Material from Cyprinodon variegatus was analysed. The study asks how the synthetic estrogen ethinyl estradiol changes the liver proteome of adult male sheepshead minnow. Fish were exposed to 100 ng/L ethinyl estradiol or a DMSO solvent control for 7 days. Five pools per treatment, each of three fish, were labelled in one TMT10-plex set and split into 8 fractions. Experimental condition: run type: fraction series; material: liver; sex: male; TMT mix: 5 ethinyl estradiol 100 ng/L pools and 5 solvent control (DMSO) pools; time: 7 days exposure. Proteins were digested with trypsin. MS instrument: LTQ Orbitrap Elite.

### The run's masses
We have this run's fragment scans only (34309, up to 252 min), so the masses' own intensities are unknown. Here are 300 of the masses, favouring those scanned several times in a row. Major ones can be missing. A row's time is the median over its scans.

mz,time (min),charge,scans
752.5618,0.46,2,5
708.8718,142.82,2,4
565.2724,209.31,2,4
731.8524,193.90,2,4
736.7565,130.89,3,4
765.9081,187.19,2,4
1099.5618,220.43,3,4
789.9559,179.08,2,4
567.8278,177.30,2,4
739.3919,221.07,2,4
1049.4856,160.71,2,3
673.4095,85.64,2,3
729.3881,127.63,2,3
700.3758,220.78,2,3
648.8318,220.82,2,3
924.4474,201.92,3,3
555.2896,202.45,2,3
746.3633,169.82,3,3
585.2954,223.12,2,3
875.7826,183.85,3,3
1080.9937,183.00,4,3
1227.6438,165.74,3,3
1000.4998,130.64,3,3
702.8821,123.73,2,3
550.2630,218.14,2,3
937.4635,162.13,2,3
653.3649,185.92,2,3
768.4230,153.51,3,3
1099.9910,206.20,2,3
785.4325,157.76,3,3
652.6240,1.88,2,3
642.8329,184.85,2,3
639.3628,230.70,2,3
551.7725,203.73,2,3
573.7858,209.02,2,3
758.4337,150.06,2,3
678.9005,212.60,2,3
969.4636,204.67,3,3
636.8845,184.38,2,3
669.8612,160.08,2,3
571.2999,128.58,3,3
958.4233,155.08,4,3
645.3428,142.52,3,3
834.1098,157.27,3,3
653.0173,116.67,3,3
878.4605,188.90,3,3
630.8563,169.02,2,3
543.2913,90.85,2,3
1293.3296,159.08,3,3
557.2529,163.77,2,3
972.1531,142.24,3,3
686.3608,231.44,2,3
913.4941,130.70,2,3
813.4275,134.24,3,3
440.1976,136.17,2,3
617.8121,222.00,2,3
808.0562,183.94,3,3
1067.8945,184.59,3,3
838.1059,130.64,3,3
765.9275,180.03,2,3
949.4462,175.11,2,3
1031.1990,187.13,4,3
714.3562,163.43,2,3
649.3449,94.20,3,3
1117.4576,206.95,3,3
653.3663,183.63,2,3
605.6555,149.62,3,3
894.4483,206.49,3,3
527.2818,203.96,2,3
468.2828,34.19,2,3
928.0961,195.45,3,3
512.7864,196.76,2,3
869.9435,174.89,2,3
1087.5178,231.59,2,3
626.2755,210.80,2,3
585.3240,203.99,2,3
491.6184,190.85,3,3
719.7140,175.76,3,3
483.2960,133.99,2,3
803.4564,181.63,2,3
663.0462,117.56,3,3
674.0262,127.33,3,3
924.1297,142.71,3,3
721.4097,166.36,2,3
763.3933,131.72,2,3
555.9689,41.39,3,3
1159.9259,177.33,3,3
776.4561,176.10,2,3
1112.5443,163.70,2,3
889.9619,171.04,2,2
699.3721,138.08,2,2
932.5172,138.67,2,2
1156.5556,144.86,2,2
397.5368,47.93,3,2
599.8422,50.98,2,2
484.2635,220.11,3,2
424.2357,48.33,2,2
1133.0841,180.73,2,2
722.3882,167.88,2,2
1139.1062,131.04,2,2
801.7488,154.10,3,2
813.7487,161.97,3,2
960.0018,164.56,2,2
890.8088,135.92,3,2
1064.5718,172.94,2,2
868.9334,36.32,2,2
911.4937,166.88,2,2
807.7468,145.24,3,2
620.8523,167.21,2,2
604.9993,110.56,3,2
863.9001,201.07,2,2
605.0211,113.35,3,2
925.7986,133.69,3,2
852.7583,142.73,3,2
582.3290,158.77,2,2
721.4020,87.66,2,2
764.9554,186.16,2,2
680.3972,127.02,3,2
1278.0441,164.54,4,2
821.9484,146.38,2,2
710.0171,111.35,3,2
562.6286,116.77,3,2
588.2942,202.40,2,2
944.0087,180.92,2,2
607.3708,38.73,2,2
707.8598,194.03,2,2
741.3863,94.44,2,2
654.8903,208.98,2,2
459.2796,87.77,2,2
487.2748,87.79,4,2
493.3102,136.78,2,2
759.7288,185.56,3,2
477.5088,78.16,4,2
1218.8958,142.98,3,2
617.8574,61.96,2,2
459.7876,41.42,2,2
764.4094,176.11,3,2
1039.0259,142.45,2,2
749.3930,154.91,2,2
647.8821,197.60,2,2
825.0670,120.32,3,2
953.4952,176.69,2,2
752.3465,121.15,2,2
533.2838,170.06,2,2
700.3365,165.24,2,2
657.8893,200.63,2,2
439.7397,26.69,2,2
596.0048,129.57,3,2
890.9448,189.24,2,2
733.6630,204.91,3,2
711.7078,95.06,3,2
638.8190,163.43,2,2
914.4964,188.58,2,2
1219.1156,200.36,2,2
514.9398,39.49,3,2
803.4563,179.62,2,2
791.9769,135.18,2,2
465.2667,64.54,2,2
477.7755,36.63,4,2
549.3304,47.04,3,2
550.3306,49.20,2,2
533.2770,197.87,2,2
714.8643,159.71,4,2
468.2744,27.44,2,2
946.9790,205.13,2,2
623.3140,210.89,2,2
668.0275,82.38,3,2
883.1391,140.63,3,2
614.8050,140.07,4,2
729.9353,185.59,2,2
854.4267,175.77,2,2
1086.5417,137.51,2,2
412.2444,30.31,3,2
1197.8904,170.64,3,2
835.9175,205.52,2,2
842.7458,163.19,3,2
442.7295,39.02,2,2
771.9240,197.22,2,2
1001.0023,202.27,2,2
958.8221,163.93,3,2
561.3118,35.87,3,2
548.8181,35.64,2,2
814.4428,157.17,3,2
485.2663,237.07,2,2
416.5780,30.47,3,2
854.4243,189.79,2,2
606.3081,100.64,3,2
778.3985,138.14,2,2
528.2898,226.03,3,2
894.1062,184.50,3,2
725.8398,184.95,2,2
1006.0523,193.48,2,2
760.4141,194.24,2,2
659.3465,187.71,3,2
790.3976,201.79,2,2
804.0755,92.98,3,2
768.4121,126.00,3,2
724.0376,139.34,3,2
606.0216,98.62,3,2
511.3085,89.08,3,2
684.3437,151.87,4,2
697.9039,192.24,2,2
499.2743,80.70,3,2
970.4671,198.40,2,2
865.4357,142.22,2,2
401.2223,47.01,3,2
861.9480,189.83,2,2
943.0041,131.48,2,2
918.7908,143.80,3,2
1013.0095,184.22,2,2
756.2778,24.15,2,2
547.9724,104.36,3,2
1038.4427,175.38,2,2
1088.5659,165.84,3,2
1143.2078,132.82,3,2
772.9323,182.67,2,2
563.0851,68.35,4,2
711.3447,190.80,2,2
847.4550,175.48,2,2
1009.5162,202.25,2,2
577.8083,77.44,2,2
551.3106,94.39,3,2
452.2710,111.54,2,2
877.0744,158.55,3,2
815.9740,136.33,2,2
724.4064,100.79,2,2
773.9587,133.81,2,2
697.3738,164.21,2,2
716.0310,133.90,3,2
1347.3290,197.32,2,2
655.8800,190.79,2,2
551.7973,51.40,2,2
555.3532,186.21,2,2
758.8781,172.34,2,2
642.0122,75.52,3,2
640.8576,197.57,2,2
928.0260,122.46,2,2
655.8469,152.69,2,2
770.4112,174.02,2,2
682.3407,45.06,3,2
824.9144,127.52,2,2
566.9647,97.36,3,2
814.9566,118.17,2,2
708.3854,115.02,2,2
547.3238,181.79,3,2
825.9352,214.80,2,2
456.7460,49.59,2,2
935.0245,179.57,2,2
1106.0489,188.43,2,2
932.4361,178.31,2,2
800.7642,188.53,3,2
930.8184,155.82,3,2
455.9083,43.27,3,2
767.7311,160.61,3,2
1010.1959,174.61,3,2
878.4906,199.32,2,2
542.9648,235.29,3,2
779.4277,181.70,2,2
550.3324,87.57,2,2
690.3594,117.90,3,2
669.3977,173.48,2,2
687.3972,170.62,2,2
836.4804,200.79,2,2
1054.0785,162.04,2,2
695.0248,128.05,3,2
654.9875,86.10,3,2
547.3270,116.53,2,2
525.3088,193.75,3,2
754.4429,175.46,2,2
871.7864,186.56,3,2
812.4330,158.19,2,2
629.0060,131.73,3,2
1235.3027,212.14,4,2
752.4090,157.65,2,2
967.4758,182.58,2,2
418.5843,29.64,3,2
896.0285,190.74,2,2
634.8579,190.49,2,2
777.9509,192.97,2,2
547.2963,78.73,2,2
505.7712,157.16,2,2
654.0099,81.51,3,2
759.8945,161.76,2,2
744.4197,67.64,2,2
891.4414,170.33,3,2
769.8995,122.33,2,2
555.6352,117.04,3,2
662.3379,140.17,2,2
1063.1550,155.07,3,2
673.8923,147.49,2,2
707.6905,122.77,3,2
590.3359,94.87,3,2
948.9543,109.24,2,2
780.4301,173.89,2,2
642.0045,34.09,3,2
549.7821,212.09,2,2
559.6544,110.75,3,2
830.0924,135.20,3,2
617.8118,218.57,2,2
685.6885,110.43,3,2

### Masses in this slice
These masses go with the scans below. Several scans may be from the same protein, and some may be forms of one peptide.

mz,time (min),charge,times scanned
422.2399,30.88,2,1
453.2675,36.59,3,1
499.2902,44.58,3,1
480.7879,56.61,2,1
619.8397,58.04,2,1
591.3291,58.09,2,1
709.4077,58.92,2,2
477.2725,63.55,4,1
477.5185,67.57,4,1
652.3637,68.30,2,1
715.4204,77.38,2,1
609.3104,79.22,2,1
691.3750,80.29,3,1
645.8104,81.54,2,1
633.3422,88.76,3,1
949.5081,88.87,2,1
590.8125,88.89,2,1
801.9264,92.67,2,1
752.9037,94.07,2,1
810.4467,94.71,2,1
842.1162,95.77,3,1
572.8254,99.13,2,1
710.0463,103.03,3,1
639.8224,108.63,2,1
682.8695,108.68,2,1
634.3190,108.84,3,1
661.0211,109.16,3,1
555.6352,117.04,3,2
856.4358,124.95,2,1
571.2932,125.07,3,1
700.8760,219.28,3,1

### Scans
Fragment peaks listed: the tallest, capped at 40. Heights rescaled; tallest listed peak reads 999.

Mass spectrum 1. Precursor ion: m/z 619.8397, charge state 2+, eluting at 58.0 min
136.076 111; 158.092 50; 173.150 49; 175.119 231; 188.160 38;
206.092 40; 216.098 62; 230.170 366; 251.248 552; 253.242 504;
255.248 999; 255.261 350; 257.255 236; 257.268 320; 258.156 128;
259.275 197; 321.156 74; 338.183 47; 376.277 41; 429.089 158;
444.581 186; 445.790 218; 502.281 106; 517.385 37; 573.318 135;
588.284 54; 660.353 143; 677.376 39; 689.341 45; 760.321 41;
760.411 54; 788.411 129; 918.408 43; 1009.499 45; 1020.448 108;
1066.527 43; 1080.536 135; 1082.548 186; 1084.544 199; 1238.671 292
Suggested sequence: [TMT6plex]-GSAGASQLYR
How sure: almost certain
Protein: Mitochondrial pyruvate carrier (A0A3Q2E8Q8)
Interpreted peaks:
136.08 → Imm-Y
158.09 → y1-NH3
175.12 → y1
230.17 → tag ion
321.16 → y2-NH3
338.18 → y2
502.28 → b4
573.32 → b5
660.35 → b6
760.41 → a7
788.41 → b7
1238.67 → precursor

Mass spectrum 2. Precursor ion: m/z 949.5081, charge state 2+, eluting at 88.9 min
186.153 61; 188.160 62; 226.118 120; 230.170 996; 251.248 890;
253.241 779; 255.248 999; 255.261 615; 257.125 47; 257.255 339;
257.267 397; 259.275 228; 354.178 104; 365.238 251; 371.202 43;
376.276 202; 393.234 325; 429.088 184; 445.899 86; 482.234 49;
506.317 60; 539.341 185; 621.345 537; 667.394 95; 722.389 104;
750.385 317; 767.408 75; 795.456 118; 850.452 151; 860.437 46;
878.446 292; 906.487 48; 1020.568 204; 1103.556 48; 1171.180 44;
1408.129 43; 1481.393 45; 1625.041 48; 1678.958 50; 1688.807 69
Suggested sequence: [TMT6plex]-YIDEQPQQQYK[TMT6plex]
How sure: almost certain
Protein: Protein NATD1 (A0A3Q2G7Z1)
Interpreted peaks:
230.17 → tag ion
354.18 → internal QPQ
365.24 → a1
376.28 → y1
393.23 → b1
482.23 → internal QPQQ
506.32 → b2
539.34 → y2
621.35 → b3
667.39 → y3
722.39 → a4
750.39 → b4
795.46 → y4
850.45 → a5
860.44 → b5-H2O
878.45 → b5
906.49 → y5-NH3
1020.57 → y6
1103.56 → b7

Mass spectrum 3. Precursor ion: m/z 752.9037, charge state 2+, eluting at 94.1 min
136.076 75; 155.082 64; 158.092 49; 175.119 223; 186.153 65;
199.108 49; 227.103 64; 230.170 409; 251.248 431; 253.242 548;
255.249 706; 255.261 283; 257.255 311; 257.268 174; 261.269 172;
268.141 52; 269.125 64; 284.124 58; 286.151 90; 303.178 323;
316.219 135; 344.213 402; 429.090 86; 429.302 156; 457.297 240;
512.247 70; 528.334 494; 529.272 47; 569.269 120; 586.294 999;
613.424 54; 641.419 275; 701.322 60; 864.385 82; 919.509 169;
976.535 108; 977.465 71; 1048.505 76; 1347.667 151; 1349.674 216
Suggested sequence: [TMT6plex]-NLAIYDGPEQR
How sure: almost certain
Protein: Electron transfer flavoprotein-ubiquinone oxidoreductase (A0A3Q2DRP8)
Interpreted peaks:
136.08 → Imm-Y
155.08 → internal GP
158.09 → y1-NH3
175.12 → y1
199.11 → internal PE-CO
227.10 → internal PE
230.17 → tag ion
284.12 → internal GPE
286.15 → y2-NH3
303.18 → y2
316.22 → a1
344.21 → b1
429.30 → a2
457.30 → b2
512.25 → y4-NH3
528.33 → b3
529.27 → y4
569.27 → y5-NH3
586.29 → y5
613.42 → a4
641.42 → b4
701.32 → y6
864.39 → y7
919.51 → b6
976.54 → b7
977.47 → y8
1048.51 → y9

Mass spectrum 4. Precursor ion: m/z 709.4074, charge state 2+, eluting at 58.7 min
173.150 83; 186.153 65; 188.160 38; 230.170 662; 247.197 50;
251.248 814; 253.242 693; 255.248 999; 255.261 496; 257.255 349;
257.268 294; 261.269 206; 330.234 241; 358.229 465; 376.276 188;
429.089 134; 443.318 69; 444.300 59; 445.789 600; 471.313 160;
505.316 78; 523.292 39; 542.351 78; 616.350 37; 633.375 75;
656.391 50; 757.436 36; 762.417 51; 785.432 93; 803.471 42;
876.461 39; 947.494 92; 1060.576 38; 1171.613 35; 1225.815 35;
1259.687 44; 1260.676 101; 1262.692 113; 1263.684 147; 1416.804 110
Suggested sequence: [TMT6plex]-QLANEQEK[TMT6plex]
How sure: almost certain
Protein: Electron transfer flavoprotein-ubiquinone oxidoreductase (A0A3Q2DRP8)
Interpreted peaks:
230.17 → tag ion
330.23 → a1
358.23 → b1
376.28 → y1
443.32 → a2
471.31 → b2
505.32 → y2
542.35 → b3
616.35 → y3-NH3
633.38 → y3
656.39 → b4
757.44 → a5
762.42 → y4
785.43 → b5
876.46 → y5
947.49 → y6
1060.58 → y7

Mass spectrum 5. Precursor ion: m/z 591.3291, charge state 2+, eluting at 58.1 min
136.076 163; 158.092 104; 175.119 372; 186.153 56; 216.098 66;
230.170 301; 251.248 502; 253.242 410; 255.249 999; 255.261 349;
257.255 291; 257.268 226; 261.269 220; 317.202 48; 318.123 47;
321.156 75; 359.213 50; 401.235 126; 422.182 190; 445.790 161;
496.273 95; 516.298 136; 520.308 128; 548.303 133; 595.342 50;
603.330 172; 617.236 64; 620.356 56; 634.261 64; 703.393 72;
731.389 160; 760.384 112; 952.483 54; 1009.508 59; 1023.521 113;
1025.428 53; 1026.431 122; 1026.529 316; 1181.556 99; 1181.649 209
Compared with scan 1, this peptide measures about 57.02 Da lighter. The peaks in common include scan 1's y1. Moved by the same mass: that scan's b5 to 516.30 (b4 here), b6 to 603.33 (b5 here), b7 to 731.39 (b6 here).
Suggested sequence: [TMT6plex]-SAGASQLYR
How sure: almost certain
Protein: Mitochondrial pyruvate carrier (A0A3Q2E8Q8)
Interpreted peaks:
136.08 → Imm-Y
158.09 → y1-NH3
175.12 → y1
230.17 → tag ion
317.20 → b1
321.16 → y2-NH3
516.30 → b4
603.33 → b5
703.39 → a6
731.39 → b6
1181.65 → precursor

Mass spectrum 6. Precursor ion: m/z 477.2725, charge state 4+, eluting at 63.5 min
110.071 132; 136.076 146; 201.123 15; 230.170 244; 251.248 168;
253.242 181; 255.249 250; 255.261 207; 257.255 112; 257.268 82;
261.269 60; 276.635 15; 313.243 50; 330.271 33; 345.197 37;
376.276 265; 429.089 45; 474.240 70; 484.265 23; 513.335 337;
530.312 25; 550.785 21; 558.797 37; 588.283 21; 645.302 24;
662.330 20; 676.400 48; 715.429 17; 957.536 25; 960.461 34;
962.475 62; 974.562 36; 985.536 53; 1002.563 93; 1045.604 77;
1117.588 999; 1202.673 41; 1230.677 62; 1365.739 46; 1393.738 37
Suggested sequence: [TMT6plex]-DENGK[TMT6plex]DIYHK[TMT6plex]
How sure: almost certain
Protein: Aldo-keto reductase family 1 member D1 (A0A3Q2CBN5)
Interpreted peaks:
110.07 → Imm-H
136.08 → Imm-Y
230.17 → tag ion
345.20 → b1
376.28 → y1
474.24 → b2
513.34 → y2
530.31 → internal GK[TMT6plex]D
550.79 → b6-NH3²⁺
588.28 → b3
645.30 → b4
676.40 → y3
974.56 → a5
985.54 → b5-NH3
1002.56 → b5
1117.59 → b6
1202.67 → a7
1230.68 → b7
1365.74 → a8
1393.74 → b8

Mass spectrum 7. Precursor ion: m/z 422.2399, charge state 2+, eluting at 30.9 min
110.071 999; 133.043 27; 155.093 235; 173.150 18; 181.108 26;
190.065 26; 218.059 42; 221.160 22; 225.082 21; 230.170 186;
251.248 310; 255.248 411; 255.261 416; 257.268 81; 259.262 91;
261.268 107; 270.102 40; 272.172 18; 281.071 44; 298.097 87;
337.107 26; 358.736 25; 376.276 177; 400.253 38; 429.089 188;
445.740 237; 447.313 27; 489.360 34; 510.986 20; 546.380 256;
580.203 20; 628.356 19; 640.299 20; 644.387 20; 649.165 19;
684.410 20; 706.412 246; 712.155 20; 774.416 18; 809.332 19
Suggested sequence: no reliable match

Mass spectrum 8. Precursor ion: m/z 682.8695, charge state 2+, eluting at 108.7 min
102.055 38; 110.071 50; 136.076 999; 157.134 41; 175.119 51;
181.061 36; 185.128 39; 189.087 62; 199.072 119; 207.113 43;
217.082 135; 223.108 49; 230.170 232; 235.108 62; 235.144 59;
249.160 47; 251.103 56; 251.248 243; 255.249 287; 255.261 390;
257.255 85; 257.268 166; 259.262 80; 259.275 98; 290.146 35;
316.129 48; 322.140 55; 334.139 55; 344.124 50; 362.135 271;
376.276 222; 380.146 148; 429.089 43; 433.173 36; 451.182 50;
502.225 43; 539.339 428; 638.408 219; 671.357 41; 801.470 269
Suggested sequence: ESYAIYVYK[TMT6plex]
How sure: almost certain
Protein: Histone H2B (A0A3Q2CE71)
Interpreted peaks:
102.06 → a1
136.08 → Imm-Y
157.13 → internal AI-CO
185.13 → internal AI
189.09 → a2
199.07 → b2-H2O
207.11 → internal YA-CO
217.08 → b2
223.11 → internal SY-CO
230.17 → tag ion
235.11 → internal YA
251.10 → internal SY
322.14 → internal SYA
362.14 → b3-H2O
376.28 → y1
380.15 → b3
433.17 → b4-H2O
451.18 → b4
539.34 → y2
638.41 → y3
801.47 → y4

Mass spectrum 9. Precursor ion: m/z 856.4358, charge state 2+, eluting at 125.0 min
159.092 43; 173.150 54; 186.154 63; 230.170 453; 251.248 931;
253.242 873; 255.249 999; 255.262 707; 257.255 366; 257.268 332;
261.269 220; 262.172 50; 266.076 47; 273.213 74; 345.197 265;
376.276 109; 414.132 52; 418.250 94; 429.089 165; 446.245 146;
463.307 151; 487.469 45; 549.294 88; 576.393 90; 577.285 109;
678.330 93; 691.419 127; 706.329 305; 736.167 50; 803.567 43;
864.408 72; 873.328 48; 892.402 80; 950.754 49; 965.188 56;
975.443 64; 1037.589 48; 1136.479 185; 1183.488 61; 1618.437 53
Suggested sequence: [TMT6plex]-DTMEWEDLSK[TMT6plex]
How sure: almost certain
Protein: aromatase (A0A3Q2D765)
Interpreted peaks:
159.09 → Imm-W
230.17 → tag ion
345.20 → b1
376.28 → y1
418.25 → a2
446.25 → b2
463.31 → y2
549.29 → a3
576.39 → y3
577.29 → b3
678.33 → a4
691.42 → y4
706.33 → b4
864.41 → a5
892.40 → b5
1136.48 → b7

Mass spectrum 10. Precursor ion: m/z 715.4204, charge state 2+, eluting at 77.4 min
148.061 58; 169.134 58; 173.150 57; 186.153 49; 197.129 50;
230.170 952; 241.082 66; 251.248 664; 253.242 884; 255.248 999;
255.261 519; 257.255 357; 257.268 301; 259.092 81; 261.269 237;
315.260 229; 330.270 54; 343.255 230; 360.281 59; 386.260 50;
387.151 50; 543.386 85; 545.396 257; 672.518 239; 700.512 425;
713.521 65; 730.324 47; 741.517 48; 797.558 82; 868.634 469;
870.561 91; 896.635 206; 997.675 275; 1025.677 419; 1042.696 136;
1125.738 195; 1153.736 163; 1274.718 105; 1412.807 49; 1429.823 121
Suggested sequence: [TMT6plex]-IK[TMT6plex]PVEQEE
How sure: almost certain
Protein: aromatase (A0A3Q2D765)
Interpreted peaks:
148.06 → y1
230.17 → tag ion
259.09 → y2-H2O
315.26 → a1
343.26 → b1
387.15 → y3-H2O
672.52 → a2
700.51 → b2
730.32 → y6
797.56 → b3
868.63 → a4
896.64 → b4
997.68 → a5
1025.68 → b5
1125.74 → a6
1153.74 → b6
1429.82 → precursor

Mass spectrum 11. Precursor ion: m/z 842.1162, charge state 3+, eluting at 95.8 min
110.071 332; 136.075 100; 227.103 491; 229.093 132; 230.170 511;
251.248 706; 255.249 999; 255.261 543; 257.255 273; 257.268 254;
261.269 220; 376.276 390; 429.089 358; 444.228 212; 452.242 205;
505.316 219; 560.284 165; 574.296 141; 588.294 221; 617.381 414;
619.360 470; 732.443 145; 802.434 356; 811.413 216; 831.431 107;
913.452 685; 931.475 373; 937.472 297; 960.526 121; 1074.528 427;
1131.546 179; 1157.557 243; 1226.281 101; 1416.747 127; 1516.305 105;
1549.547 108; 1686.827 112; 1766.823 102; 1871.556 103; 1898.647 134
Suggested sequence: [Acetyl]-TTPEVRPNHTIYINNLNEK[TMT6plex]
How sure: highly likely
Protein: U1 small nuclear ribonucleoprotein A (A0A3Q2DPM3)
Interpreted peaks:
110.07 → Imm-H
136.08 → Imm-Y
227.10 → b2-H2O
230.17 → tag ion
376.28 → y1
505.32 → y2
588.29 → b10²⁺
619.36 → y3
732.44 → y4
937.47 → b8
960.53 → y6
1074.53 → b9
1157.56 → b10-H2O

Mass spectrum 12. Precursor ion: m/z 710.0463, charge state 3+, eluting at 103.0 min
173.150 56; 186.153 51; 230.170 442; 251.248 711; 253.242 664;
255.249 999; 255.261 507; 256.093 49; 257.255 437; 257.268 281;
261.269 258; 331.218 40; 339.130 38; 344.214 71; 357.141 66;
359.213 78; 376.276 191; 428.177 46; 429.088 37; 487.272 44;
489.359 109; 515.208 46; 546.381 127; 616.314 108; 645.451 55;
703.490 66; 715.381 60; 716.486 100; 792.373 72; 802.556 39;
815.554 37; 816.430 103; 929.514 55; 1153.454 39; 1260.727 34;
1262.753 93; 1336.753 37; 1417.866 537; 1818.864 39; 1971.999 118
Suggested sequence: [TMT6plex]-NFGEDMDDEK[TMT6plex]LK[TMT6plex]
How sure: highly likely
Protein: Polyadenylate-binding protein (A0A3Q2EHS8)
Interpreted peaks:
230.17 → tag ion
344.21 → b1
376.28 → y1
489.36 → y2
792.37 → b5
1336.75 → y7
Probably mixed in: [TMT6plex]-EQEVTLLK[TMT6plex], 2+, precursor 709.44. Ions: b2 487.27, b3 616.31, y4 703.49, b4 715.38, y5 802.56, b5 816.43, b6 929.51

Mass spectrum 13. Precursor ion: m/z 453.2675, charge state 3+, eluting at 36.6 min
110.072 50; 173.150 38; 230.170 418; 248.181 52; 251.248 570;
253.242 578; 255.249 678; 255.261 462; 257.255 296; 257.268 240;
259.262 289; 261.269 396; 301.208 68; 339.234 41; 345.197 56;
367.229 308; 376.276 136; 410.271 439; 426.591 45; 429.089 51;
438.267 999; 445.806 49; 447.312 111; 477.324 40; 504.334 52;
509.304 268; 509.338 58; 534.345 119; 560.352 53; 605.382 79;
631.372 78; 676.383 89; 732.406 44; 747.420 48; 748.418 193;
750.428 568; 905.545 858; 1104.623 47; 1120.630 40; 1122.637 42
Suggested sequence: [TMT6plex]-HAVSEGTK[TMT6plex]A
How sure: almost certain
Protein: Histone H2B (A0A3Q2CE71)
Interpreted peaks:
110.07 → Imm-H
230.17 → tag ion
339.23 → a1
367.23 → b1
410.27 → a2
438.27 → b2
447.31 → y2
509.34 → a3
605.38 → y4

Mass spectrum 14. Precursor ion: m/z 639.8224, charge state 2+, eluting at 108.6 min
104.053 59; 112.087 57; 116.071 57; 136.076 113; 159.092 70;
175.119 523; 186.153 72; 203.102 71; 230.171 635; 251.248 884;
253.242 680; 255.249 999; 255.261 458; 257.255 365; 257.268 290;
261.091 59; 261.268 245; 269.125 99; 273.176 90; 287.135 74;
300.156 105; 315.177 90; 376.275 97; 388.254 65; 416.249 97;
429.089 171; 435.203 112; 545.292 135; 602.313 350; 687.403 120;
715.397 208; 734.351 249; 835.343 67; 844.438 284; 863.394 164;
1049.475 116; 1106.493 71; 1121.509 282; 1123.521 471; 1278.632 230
Suggested sequence: [TMT6plex]-WEGIEMER
How sure: almost certain
Protein: Electron transfer flavoprotein-ubiquinone oxidoreductase (A0A3Q2DRP8)
Interpreted peaks:
104.05 → Imm-M
112.09 → Imm-R-NH3
159.09 → Imm-W
175.12 → y1
230.17 → tag ion
287.14 → y2-NH3
300.16 → internal EGI
388.25 → a1
416.25 → b1
435.20 → y3
545.29 → b2
602.31 → b3
687.40 → a4
715.40 → b4
734.35 → y6
844.44 → b5
863.39 → y7
1278.63 → precursor

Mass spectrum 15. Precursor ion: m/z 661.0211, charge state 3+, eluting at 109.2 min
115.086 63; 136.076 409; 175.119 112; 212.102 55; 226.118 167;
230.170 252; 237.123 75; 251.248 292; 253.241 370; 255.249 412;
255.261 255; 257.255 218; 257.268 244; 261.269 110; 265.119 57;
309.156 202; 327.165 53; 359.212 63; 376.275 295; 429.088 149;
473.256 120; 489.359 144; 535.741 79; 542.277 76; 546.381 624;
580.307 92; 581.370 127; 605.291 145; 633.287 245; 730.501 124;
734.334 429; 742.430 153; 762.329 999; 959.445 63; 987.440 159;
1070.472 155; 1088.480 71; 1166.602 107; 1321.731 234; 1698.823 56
Suggested sequence: [TMT6plex]-ENC[Carbamidomethyl]EPQTYAIGLK[TMT6plex]
How sure: almost certain
Protein: Electron transfer flavoprotein-ubiquinone oxidoreductase (A0A3Q2DRP8)
Interpreted peaks:
136.08 → Imm-Y
226.12 → internal PQ
230.17 → tag ion
237.12 → internal TY-CO
265.12 → internal TY
309.16 → internal PQT-H2O
327.17 → internal PQT
359.21 → b1
376.28 → y1
473.26 → b2
489.36 → y2
546.38 → y3
605.29 → a3
633.29 → b3
730.50 → y5
734.33 → a4
762.33 → b4
959.45 → a6
987.44 → b6
1070.47 → b7-H2O
1088.48 → b7

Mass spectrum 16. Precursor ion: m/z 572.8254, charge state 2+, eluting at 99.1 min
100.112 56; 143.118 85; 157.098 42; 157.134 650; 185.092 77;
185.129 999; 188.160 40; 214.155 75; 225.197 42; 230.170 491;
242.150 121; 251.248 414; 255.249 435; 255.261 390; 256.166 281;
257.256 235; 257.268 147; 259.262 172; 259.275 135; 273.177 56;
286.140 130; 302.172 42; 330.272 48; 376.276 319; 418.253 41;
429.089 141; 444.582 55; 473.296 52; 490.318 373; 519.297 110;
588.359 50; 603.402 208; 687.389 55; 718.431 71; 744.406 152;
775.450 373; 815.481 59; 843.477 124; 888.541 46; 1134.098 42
Suggested sequence: [TMT6plex]-STTPAGVPSV
How sure: highly likely
Protein: Polyadenylate-binding protein (A0A3Q2EHS8)
Interpreted peaks:
230.17 → tag ion
302.17 → y3
418.25 → b2
519.30 → b3
687.39 → b5
744.41 → b6
815.48 → a7
843.48 → b7

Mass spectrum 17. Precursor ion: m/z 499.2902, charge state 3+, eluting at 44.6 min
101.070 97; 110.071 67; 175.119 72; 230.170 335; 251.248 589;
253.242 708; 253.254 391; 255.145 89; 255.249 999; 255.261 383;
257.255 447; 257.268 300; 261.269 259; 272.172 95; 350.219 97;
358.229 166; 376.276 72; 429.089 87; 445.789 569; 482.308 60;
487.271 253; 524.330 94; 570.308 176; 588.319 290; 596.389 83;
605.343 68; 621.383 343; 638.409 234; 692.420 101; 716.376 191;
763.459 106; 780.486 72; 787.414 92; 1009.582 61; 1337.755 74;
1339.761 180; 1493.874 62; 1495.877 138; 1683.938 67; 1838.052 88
Suggested sequence: [TMT6plex]-QETQAAPLRPR
How sure: almost certain
Protein: G3BP stress granule assembly factor 2b (A0A3Q2CTL6)
Interpreted peaks:
101.07 → Imm-Q
175.12 → y1
230.17 → tag ion
255.15 → y2-NH3
272.17 → y2
358.23 → b1
487.27 → b2
524.33 → y4-NH3
570.31 → b3-H2O
588.32 → b3
621.38 → y5-NH3
638.41 → y5
692.42 → y6-NH3
716.38 → b4
763.46 → y7-NH3
780.49 → y7
787.41 → b5
1009.58 → y9

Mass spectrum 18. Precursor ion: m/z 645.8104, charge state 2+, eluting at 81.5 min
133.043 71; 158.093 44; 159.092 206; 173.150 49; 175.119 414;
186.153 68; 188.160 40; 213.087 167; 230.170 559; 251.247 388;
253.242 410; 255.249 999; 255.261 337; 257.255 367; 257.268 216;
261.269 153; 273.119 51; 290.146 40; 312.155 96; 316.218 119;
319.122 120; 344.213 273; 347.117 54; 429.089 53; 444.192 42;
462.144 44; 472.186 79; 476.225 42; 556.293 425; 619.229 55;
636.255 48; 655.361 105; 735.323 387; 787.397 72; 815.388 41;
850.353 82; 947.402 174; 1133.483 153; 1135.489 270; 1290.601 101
Suggested sequence: [TMT6plex]-NPDVC[Carbamidomethyl]WDR
How sure: almost certain
Protein: a variant or close relative of Cytochrome c oxidase subunit NDUFA4 (A0A3Q2DK13)
Interpreted peaks:
133.04 → Imm-C(cam)
158.09 → y1-NH3
159.09 → Imm-W
175.12 → y1
230.17 → tag ion
273.12 → y2-NH3
290.15 → y2
312.16 → internal PDV
316.22 → a1
344.21 → b1
462.14 → internal C[Carbamidomethyl]WD
472.19 → internal PDVC[Carbamidomethyl]
476.23 → y3
556.29 → b3
619.23 → y4-NH3
636.26 → y4
655.36 → b4
735.32 → y5
787.40 → a5
815.39 → b5
850.35 → y6
947.40 → y7
1290.60 → precursor

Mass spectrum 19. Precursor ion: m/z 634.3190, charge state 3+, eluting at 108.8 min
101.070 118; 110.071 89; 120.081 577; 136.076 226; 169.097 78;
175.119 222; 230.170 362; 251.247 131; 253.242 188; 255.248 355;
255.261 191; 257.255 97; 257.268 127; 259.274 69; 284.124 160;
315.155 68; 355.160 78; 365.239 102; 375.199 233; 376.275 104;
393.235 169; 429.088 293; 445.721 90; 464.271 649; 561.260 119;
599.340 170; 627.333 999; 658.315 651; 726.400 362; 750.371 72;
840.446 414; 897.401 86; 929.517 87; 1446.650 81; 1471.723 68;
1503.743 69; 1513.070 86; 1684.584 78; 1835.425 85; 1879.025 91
Suggested sequence: [TMT6plex]-YAYVNFQQPADAER
How sure: almost certain
Protein: Polyadenylate-binding protein (A0A3Q2EHS8)
Interpreted peaks:
101.07 → Imm-Q
120.08 → Imm-F
136.08 → Imm-Y
169.10 → internal PA
175.12 → y1
230.17 → tag ion
284.12 → internal PAD
355.16 → internal PADA
365.24 → a1
375.20 → y3
393.24 → b1
464.27 → b2
561.26 → y5
599.34 → a3
627.33 → b3
658.32 → y6
726.40 → b4
840.45 → b5
897.40 → y8-NH3

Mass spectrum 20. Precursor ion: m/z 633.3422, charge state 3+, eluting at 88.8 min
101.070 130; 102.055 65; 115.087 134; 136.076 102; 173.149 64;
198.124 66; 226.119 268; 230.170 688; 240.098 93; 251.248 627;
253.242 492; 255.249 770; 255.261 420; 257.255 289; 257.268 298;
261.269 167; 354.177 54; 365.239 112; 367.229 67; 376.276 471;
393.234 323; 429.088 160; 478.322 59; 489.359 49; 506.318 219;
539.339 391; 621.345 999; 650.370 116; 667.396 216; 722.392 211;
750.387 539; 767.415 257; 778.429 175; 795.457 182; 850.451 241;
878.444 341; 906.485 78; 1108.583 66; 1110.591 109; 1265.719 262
Same neutral mass as scan 2, in a different charge state and at about the same time. The peaks in common include scan 2's b2, b3, b4, b5, y1, y2, y3 and y4.
Suggested sequence: [TMT6plex]-YIDEQPQQQYK[TMT6plex]
How sure: almost certain
Protein: Protein NATD1 (A0A3Q2G7Z1)
Interpreted peaks:
101.07 → Imm-Q
102.06 → Imm-E
136.08 → Imm-Y
198.12 → internal QP-CO
226.12 → internal QP
230.17 → tag ion
354.18 → internal QPQ
365.24 → a1
376.28 → y1
393.23 → b1
478.32 → a2
506.32 → b2
539.34 → y2
621.35 → b3
650.37 → y3-NH3
667.40 → y3
722.39 → a4
750.39 → b4
778.43 → y4-NH3
795.46 → y4
850.45 → a5
878.44 → b5
906.49 → y5-NH3

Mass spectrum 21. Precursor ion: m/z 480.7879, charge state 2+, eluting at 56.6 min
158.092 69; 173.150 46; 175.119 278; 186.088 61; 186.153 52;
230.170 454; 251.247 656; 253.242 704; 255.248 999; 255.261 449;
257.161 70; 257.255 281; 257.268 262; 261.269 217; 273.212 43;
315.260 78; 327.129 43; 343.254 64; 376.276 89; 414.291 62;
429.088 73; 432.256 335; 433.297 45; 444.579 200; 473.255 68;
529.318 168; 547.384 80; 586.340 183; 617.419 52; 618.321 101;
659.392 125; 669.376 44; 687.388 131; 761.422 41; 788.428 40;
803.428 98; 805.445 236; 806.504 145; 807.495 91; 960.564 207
Suggested sequence: [TMT6plex]-IADGTVR
How sure: almost certain
Protein: a variant or close relative of Aldo-keto reductase family 1 member D1 (A0A3Q2CBN5)
Interpreted peaks:
158.09 → y1-NH3
175.12 → y1
230.17 → tag ion
257.16 → y2-NH3
315.26 → a1
343.25 → b1
414.29 → b2
432.26 → y4
529.32 → b3
586.34 → b4
618.32 → y6
659.39 → a5
669.38 → b5-H2O
687.39 → b5
960.56 → precursor

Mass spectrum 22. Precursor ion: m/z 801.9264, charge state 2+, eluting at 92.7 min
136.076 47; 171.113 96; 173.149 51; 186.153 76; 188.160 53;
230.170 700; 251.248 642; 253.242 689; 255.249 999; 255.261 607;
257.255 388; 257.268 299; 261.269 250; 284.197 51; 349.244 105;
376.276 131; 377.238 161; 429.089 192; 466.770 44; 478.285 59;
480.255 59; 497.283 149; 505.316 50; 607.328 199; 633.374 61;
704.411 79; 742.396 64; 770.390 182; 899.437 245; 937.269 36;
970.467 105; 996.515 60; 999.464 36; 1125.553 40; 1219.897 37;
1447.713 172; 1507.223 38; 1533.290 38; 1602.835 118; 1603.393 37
Suggested sequence: [TMT6plex]-FTEYEAQEK[TMT6plex]
How sure: almost certain
Protein: TAR DNA-binding protein 43 (A0A3Q2DT66)
Interpreted peaks:
136.08 → Imm-Y
230.17 → tag ion
349.24 → a1
376.28 → y1
377.24 → b1
478.29 → b2
505.32 → y2
607.33 → b3
633.37 → y3
704.41 → y4
742.40 → a4
770.39 → b4
899.44 → b5
970.47 → b6
996.52 → y6
1125.55 → y7
1602.84 → precursor

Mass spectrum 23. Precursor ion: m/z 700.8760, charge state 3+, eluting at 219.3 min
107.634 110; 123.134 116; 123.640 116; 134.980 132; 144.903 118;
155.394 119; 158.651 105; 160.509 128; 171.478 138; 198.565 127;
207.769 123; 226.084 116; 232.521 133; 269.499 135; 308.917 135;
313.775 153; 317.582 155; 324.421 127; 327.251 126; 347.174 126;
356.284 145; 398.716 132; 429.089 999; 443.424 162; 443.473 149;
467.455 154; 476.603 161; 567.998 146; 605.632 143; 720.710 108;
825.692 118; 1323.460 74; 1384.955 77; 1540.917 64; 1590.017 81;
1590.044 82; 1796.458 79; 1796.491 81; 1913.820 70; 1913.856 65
Suggested sequence: unidentified

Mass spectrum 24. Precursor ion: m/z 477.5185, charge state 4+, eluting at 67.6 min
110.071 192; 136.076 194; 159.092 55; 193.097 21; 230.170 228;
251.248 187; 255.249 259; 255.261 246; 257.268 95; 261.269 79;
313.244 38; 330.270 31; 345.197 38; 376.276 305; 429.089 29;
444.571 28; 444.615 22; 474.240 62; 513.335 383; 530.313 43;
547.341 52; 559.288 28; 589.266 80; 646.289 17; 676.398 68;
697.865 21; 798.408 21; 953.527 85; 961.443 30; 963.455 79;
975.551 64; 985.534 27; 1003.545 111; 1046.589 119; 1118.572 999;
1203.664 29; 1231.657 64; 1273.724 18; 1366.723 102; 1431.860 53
Against scan 6, the neutral mass is about 0.98 Da heavier. Recurring here: scan 6's b1, b2, y1, y2 and y3. Shifted by that mass: that scan's b3 to 589.27, b4 to 646.29, b5 to 1003.55, b6 to 1118.57, b7 to 1231.66.
Suggested sequence: [TMT6plex]-DEN[Deamidated]GK[TMT6plex]DIYHK[TMT6plex]
How sure: almost certain
Protein: Aldo-keto reductase family 1 member D1 (A0A3Q2CBN5)
Interpreted peaks:
110.07 → Imm-H
136.08 → Imm-Y
230.17 → tag ion
345.20 → b1
376.28 → y1
474.24 → b2
513.34 → y2
530.31 → internal N[Deamidated]GK[TMT6plex]
589.27 → b3
646.29 → b4
676.40 → y3
697.87 → b8²⁺
975.55 → a5
985.53 → b5-H2O
1003.55 → b5
1118.57 → b6
1203.66 → a7
1231.66 → b7

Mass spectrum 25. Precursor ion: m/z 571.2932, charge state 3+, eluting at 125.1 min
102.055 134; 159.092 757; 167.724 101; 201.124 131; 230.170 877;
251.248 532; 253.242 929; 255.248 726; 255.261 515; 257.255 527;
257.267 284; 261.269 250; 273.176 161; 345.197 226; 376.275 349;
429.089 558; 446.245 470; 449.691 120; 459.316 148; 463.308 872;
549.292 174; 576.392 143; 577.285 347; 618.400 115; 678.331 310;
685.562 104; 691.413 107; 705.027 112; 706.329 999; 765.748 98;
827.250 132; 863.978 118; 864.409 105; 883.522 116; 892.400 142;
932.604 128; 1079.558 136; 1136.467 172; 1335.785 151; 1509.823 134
Same neutral mass as scan 9, in a different charge state and at about the same time. Recurring here: scan 9's b3, b4, b5, b7, y1, y2, y3 and y4.
Suggested sequence: [TMT6plex]-DTMEWEDLSK[TMT6plex]
How sure: almost certain
Protein: aromatase (A0A3Q2D765)
Interpreted peaks:
102.06 → Imm-E
159.09 → Imm-W
230.17 → tag ion
345.20 → b1
376.28 → y1
446.25 → b2
463.31 → y2
549.29 → a3
576.39 → y3
577.29 → b3
678.33 → a4
691.41 → y4
706.33 → b4
864.41 → a5
892.40 → b5
1136.47 → b7

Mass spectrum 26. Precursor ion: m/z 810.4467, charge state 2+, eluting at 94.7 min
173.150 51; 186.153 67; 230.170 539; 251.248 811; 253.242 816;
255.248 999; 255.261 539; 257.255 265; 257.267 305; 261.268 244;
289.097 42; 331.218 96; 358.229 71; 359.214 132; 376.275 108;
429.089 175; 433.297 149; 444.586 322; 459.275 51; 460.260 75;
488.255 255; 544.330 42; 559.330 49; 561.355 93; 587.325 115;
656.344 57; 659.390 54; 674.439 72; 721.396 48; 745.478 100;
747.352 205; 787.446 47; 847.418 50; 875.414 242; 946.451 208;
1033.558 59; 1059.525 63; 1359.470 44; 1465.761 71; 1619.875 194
Suggested sequence: [TMT6plex]-EEVC[Carbamidomethyl]QALQGK[TMT6plex]
How sure: almost certain
Protein: aromatase (A0A3Q2D765)
Interpreted peaks:
230.17 → tag ion
331.22 → a1
359.21 → b1
376.28 → y1
433.30 → y2
460.26 → a2
488.26 → b2
544.33 → y3-NH3
559.33 → a3
561.36 → y3
587.33 → b3
674.44 → y4
745.48 → y5
747.35 → b4
847.42 → a5
875.41 → b5
946.45 → b6
1033.56 → y7
1059.53 → b7
1619.88 → precursor

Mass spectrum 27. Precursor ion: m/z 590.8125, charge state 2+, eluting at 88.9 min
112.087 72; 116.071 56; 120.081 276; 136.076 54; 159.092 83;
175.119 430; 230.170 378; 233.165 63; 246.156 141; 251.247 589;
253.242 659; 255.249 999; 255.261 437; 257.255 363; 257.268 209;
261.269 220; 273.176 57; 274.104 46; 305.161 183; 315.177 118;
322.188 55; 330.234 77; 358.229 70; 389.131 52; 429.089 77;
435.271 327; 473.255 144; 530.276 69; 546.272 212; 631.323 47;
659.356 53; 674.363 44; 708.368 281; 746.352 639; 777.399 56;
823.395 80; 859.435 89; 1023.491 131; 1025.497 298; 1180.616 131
Suggested sequence: [TMT6plex]-QDGTDLFR
How sure: almost certain
Protein: aromatase (A0A3Q2D765)
Interpreted peaks:
112.09 → Imm-R-NH3
120.08 → Imm-F
175.12 → y1
230.17 → tag ion
274.10 → internal DGT
305.16 → y2-NH3
322.19 → y2
330.23 → a1
358.23 → b1
389.13 → internal DGTD
435.27 → y3
473.26 → b2
530.28 → b3
631.32 → b4
708.37 → y6
746.35 → b5
823.40 → y7
859.44 → b6
1180.62 → precursor

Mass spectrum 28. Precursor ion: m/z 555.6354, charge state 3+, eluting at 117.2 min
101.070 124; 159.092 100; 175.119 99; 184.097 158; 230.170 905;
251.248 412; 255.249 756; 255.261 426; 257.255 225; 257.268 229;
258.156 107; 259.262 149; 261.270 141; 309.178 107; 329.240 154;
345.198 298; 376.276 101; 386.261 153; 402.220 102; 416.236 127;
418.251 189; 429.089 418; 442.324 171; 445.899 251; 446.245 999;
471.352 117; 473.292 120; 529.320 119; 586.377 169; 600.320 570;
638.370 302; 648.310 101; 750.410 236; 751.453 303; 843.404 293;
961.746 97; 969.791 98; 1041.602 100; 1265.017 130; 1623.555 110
Suggested sequence: no peptide assigned

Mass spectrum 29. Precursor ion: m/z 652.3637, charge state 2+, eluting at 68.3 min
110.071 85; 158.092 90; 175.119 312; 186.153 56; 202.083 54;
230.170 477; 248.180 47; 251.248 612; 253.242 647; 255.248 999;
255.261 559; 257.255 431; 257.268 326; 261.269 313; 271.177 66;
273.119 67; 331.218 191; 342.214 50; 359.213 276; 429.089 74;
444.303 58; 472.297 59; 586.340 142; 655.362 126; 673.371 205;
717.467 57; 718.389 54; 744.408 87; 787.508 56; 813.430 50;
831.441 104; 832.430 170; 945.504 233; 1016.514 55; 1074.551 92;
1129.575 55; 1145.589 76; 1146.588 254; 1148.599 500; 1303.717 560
Suggested sequence: [TMT6plex]-EINSASNALR
How sure: almost certain
Protein: U1 small nuclear ribonucleoprotein A (A0A3Q2DPM3)
Interpreted peaks:
158.09 → y1-NH3
175.12 → y1
230.17 → tag ion
271.18 → y2-NH3
273.12 → internal NSA
331.22 → a1
342.21 → y3-NH3
359.21 → b1
444.30 → a2
472.30 → b2
586.34 → b3
655.36 → b4-H2O
673.37 → b4
718.39 → y7
744.41 → b5
813.43 → b6-H2O
831.44 → b6
832.43 → y8
945.50 → y9
1016.51 → b8
1303.72 → precursor

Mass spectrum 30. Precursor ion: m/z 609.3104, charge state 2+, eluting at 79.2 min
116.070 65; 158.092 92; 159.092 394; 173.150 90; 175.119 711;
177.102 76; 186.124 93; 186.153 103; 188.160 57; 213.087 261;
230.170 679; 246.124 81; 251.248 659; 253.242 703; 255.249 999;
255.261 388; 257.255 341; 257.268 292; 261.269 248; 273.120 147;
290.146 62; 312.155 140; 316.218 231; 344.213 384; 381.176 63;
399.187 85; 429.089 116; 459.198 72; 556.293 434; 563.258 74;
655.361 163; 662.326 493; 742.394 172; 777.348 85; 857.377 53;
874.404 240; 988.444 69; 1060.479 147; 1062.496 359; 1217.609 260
Suggested sequence: [TMT6plex]-NPDVSWDR
How sure: almost certain
Protein: Cytochrome c oxidase subunit NDUFA4 (A0A3Q2DK13)
Interpreted peaks:
158.09 → y1-NH3
159.09 → Imm-W
175.12 → y1
230.17 → tag ion
273.12 → y2-NH3
290.15 → y2
312.16 → internal PDV
316.22 → a1
344.21 → b1
399.19 → internal PDVS
459.20 → y3-NH3
556.29 → b3
563.26 → y4
655.36 → b4
662.33 → y5
742.39 → b5
777.35 → y6
857.38 → y7-NH3
874.40 → y7
1217.61 → precursor

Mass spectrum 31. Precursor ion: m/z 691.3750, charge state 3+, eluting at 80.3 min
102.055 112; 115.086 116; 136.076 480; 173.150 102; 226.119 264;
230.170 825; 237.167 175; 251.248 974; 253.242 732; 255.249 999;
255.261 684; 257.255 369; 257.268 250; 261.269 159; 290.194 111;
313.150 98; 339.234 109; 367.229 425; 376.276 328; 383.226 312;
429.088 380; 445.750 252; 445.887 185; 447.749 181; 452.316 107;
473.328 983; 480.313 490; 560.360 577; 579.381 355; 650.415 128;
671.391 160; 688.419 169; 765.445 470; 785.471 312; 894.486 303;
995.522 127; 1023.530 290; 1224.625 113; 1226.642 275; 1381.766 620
Suggested sequence: [TMT6plex]-HIVADEEYTPQSPK[TMT6plex]
How sure: almost certain
Protein: Glutamine-dependent NAD(+) synthetase (A0A3Q2G1T2)
Interpreted peaks:
102.06 → Imm-E
136.08 → Imm-Y
226.12 → internal PQ
230.17 → tag ion
237.17 → y2²⁺
290.19 → b3²⁺
313.15 → internal PQS
339.23 → a1
367.23 → b1
376.28 → y1
383.23 → b5²⁺
447.75 → b6²⁺
452.32 → a2
473.33 → y2
480.31 → b2
560.36 → y3
579.38 → b3
650.42 → b4
671.39 → y4-NH3
688.42 → y4
765.45 → b5
785.47 → y5
894.49 → b6
1023.53 → b7

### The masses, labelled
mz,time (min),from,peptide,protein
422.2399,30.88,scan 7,not assigned,-
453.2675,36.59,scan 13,[TMT6plex]-HAVSEGTK[TMT6plex]A,Histone H2B (A0A3Q2CE71)
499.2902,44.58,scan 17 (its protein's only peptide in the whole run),[TMT6plex]-QETQAAPLRPR,G3BP stress granule assembly factor 2b (A0A3Q2CTL6) (rests on one peptide)
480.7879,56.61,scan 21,[TMT6plex]-IADGTVR,a variant or close relative of Aldo-keto reductase family 1 member D1 (A0A3Q2CBN5)
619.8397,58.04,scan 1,[TMT6plex]-GSAGASQLYR,Mitochondrial pyruvate carrier (A0A3Q2E8Q8)
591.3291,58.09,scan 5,[TMT6plex]-SAGASQLYR,Mitochondrial pyruvate carrier (A0A3Q2E8Q8)
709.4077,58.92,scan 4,[TMT6plex]-QLANEQEK[TMT6plex],Electron transfer flavoprotein-ubiquinone oxidoreductase (A0A3Q2DRP8)
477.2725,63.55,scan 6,[TMT6plex]-DENGK[TMT6plex]DIYHK[TMT6plex],Aldo-keto reductase family 1 member D1 (A0A3Q2CBN5)
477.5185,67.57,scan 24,[TMT6plex]-DEN[Deamidated]GK[TMT6plex]DIYHK[TMT6plex],Aldo-keto reductase family 1 member D1 (A0A3Q2CBN5)
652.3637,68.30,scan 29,[TMT6plex]-EINSASNALR,U1 small nuclear ribonucleoprotein A (A0A3Q2DPM3)
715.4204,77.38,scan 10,[TMT6plex]-IK[TMT6plex]PVEQEE,aromatase (A0A3Q2D765)
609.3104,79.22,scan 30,[TMT6plex]-NPDVSWDR,Cytochrome c oxidase subunit NDUFA4 (A0A3Q2DK13)
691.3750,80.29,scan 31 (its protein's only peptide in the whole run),[TMT6plex]-HIVADEEYTPQSPK[TMT6plex],Glutamine-dependent NAD(+) synthetase (A0A3Q2G1T2) (rests on one peptide)
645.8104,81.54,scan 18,[TMT6plex]-NPDVC[Carbamidomethyl]WDR,a variant or close relative of Cytochrome c oxidase subunit NDUFA4 (A0A3Q2DK13)
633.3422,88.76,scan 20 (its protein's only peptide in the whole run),[TMT6plex]-YIDEQPQQQYK[TMT6plex],Protein NATD1 (A0A3Q2G7Z1) (rests on one peptide)
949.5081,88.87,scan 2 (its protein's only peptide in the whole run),[TMT6plex]-YIDEQPQQQYK[TMT6plex],Protein NATD1 (A0A3Q2G7Z1) (rests on one peptide)
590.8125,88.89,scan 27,[TMT6plex]-QDGTDLFR,aromatase (A0A3Q2D765)
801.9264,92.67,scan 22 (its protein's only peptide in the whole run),[TMT6plex]-FTEYEAQEK[TMT6plex],TAR DNA-binding protein 43 (A0A3Q2DT66) (rests on one peptide)
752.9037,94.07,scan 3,[TMT6plex]-NLAIYDGPEQR,Electron transfer flavoprotein-ubiquinone oxidoreductase (A0A3Q2DRP8)
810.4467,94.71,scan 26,[TMT6plex]-EEVC[Carbamidomethyl]QALQGK[TMT6plex],aromatase (A0A3Q2D765)
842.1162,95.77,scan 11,[Acetyl]-TTPEVRPNHTIYINNLNEK[TMT6plex],U1 small nuclear ribonucleoprotein A (A0A3Q2DPM3)
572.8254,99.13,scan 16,[TMT6plex]-STTPAGVPSV,Polyadenylate-binding protein (A0A3Q2EHS8)
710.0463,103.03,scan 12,[TMT6plex]-NFGEDMDDEK[TMT6plex]LK[TMT6plex],Polyadenylate-binding protein (A0A3Q2EHS8)
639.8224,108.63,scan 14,[TMT6plex]-WEGIEMER,Electron transfer flavoprotein-ubiquinone oxidoreductase (A0A3Q2DRP8)
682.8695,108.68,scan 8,ESYAIYVYK[TMT6plex],Histone H2B (A0A3Q2CE71)
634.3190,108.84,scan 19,[TMT6plex]-YAYVNFQQPADAER,Polyadenylate-binding protein (A0A3Q2EHS8)
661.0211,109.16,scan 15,[TMT6plex]-ENC[Carbamidomethyl]EPQTYAIGLK[TMT6plex],Electron transfer flavoprotein-ubiquinone oxidoreductase (A0A3Q2DRP8)
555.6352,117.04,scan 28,not assigned,-
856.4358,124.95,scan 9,[TMT6plex]-DTMEWEDLSK[TMT6plex],aromatase (A0A3Q2D765)
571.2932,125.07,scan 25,[TMT6plex]-DTMEWEDLSK[TMT6plex],aromatase (A0A3Q2D765)
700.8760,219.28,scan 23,not assigned,-

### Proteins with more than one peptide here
- Scans 1 and 5: 2 peptides of Mitochondrial pyruvate carrier (A0A3Q2E8Q8). These scans cover residues 99-108 of its 126 residues.
- Scans 3, 4, 14 and 15: 4 peptides of Electron transfer flavoprotein-ubiquinone oxidoreductase (A0A3Q2DRP8). These scans cover residues 62-69, 94-101, 269-281 and 554-564 of its 622 residues.
- Scans 6, 21 and 24: 2 peptides of Aldo-keto reductase family 1 member D1 (A0A3Q2CBN5) or of its close relatives.
- Scans 8 and 13: 2 peptides of Histone H2B (A0A3Q2CE71). These scans cover residues 49-57 and 123-131 of its 139 residues.
- Scans 9, 10, 25, 26 and 27: 4 peptides of aromatase (A0A3Q2D765). These scans cover residues 67-74, 349-368 and 508-515 of its 515 residues.
- Scans 11 and 29: 2 peptides of U1 small nuclear ribonucleoprotein A (A0A3Q2DPM3). These scans cover residues 2-20 and 61-70 of its 273 residues.
- Scans 12, 16 and 19: 3 peptides of Polyadenylate-binding protein (A0A3Q2EHS8). These scans cover residues 54-67, 197-208 and 626-635 of its 635 residues.
- Scans 18 and 30: 2 peptides of Cytochrome c oxidase subunit NDUFA4 (A0A3Q2DK13) or of its close relatives.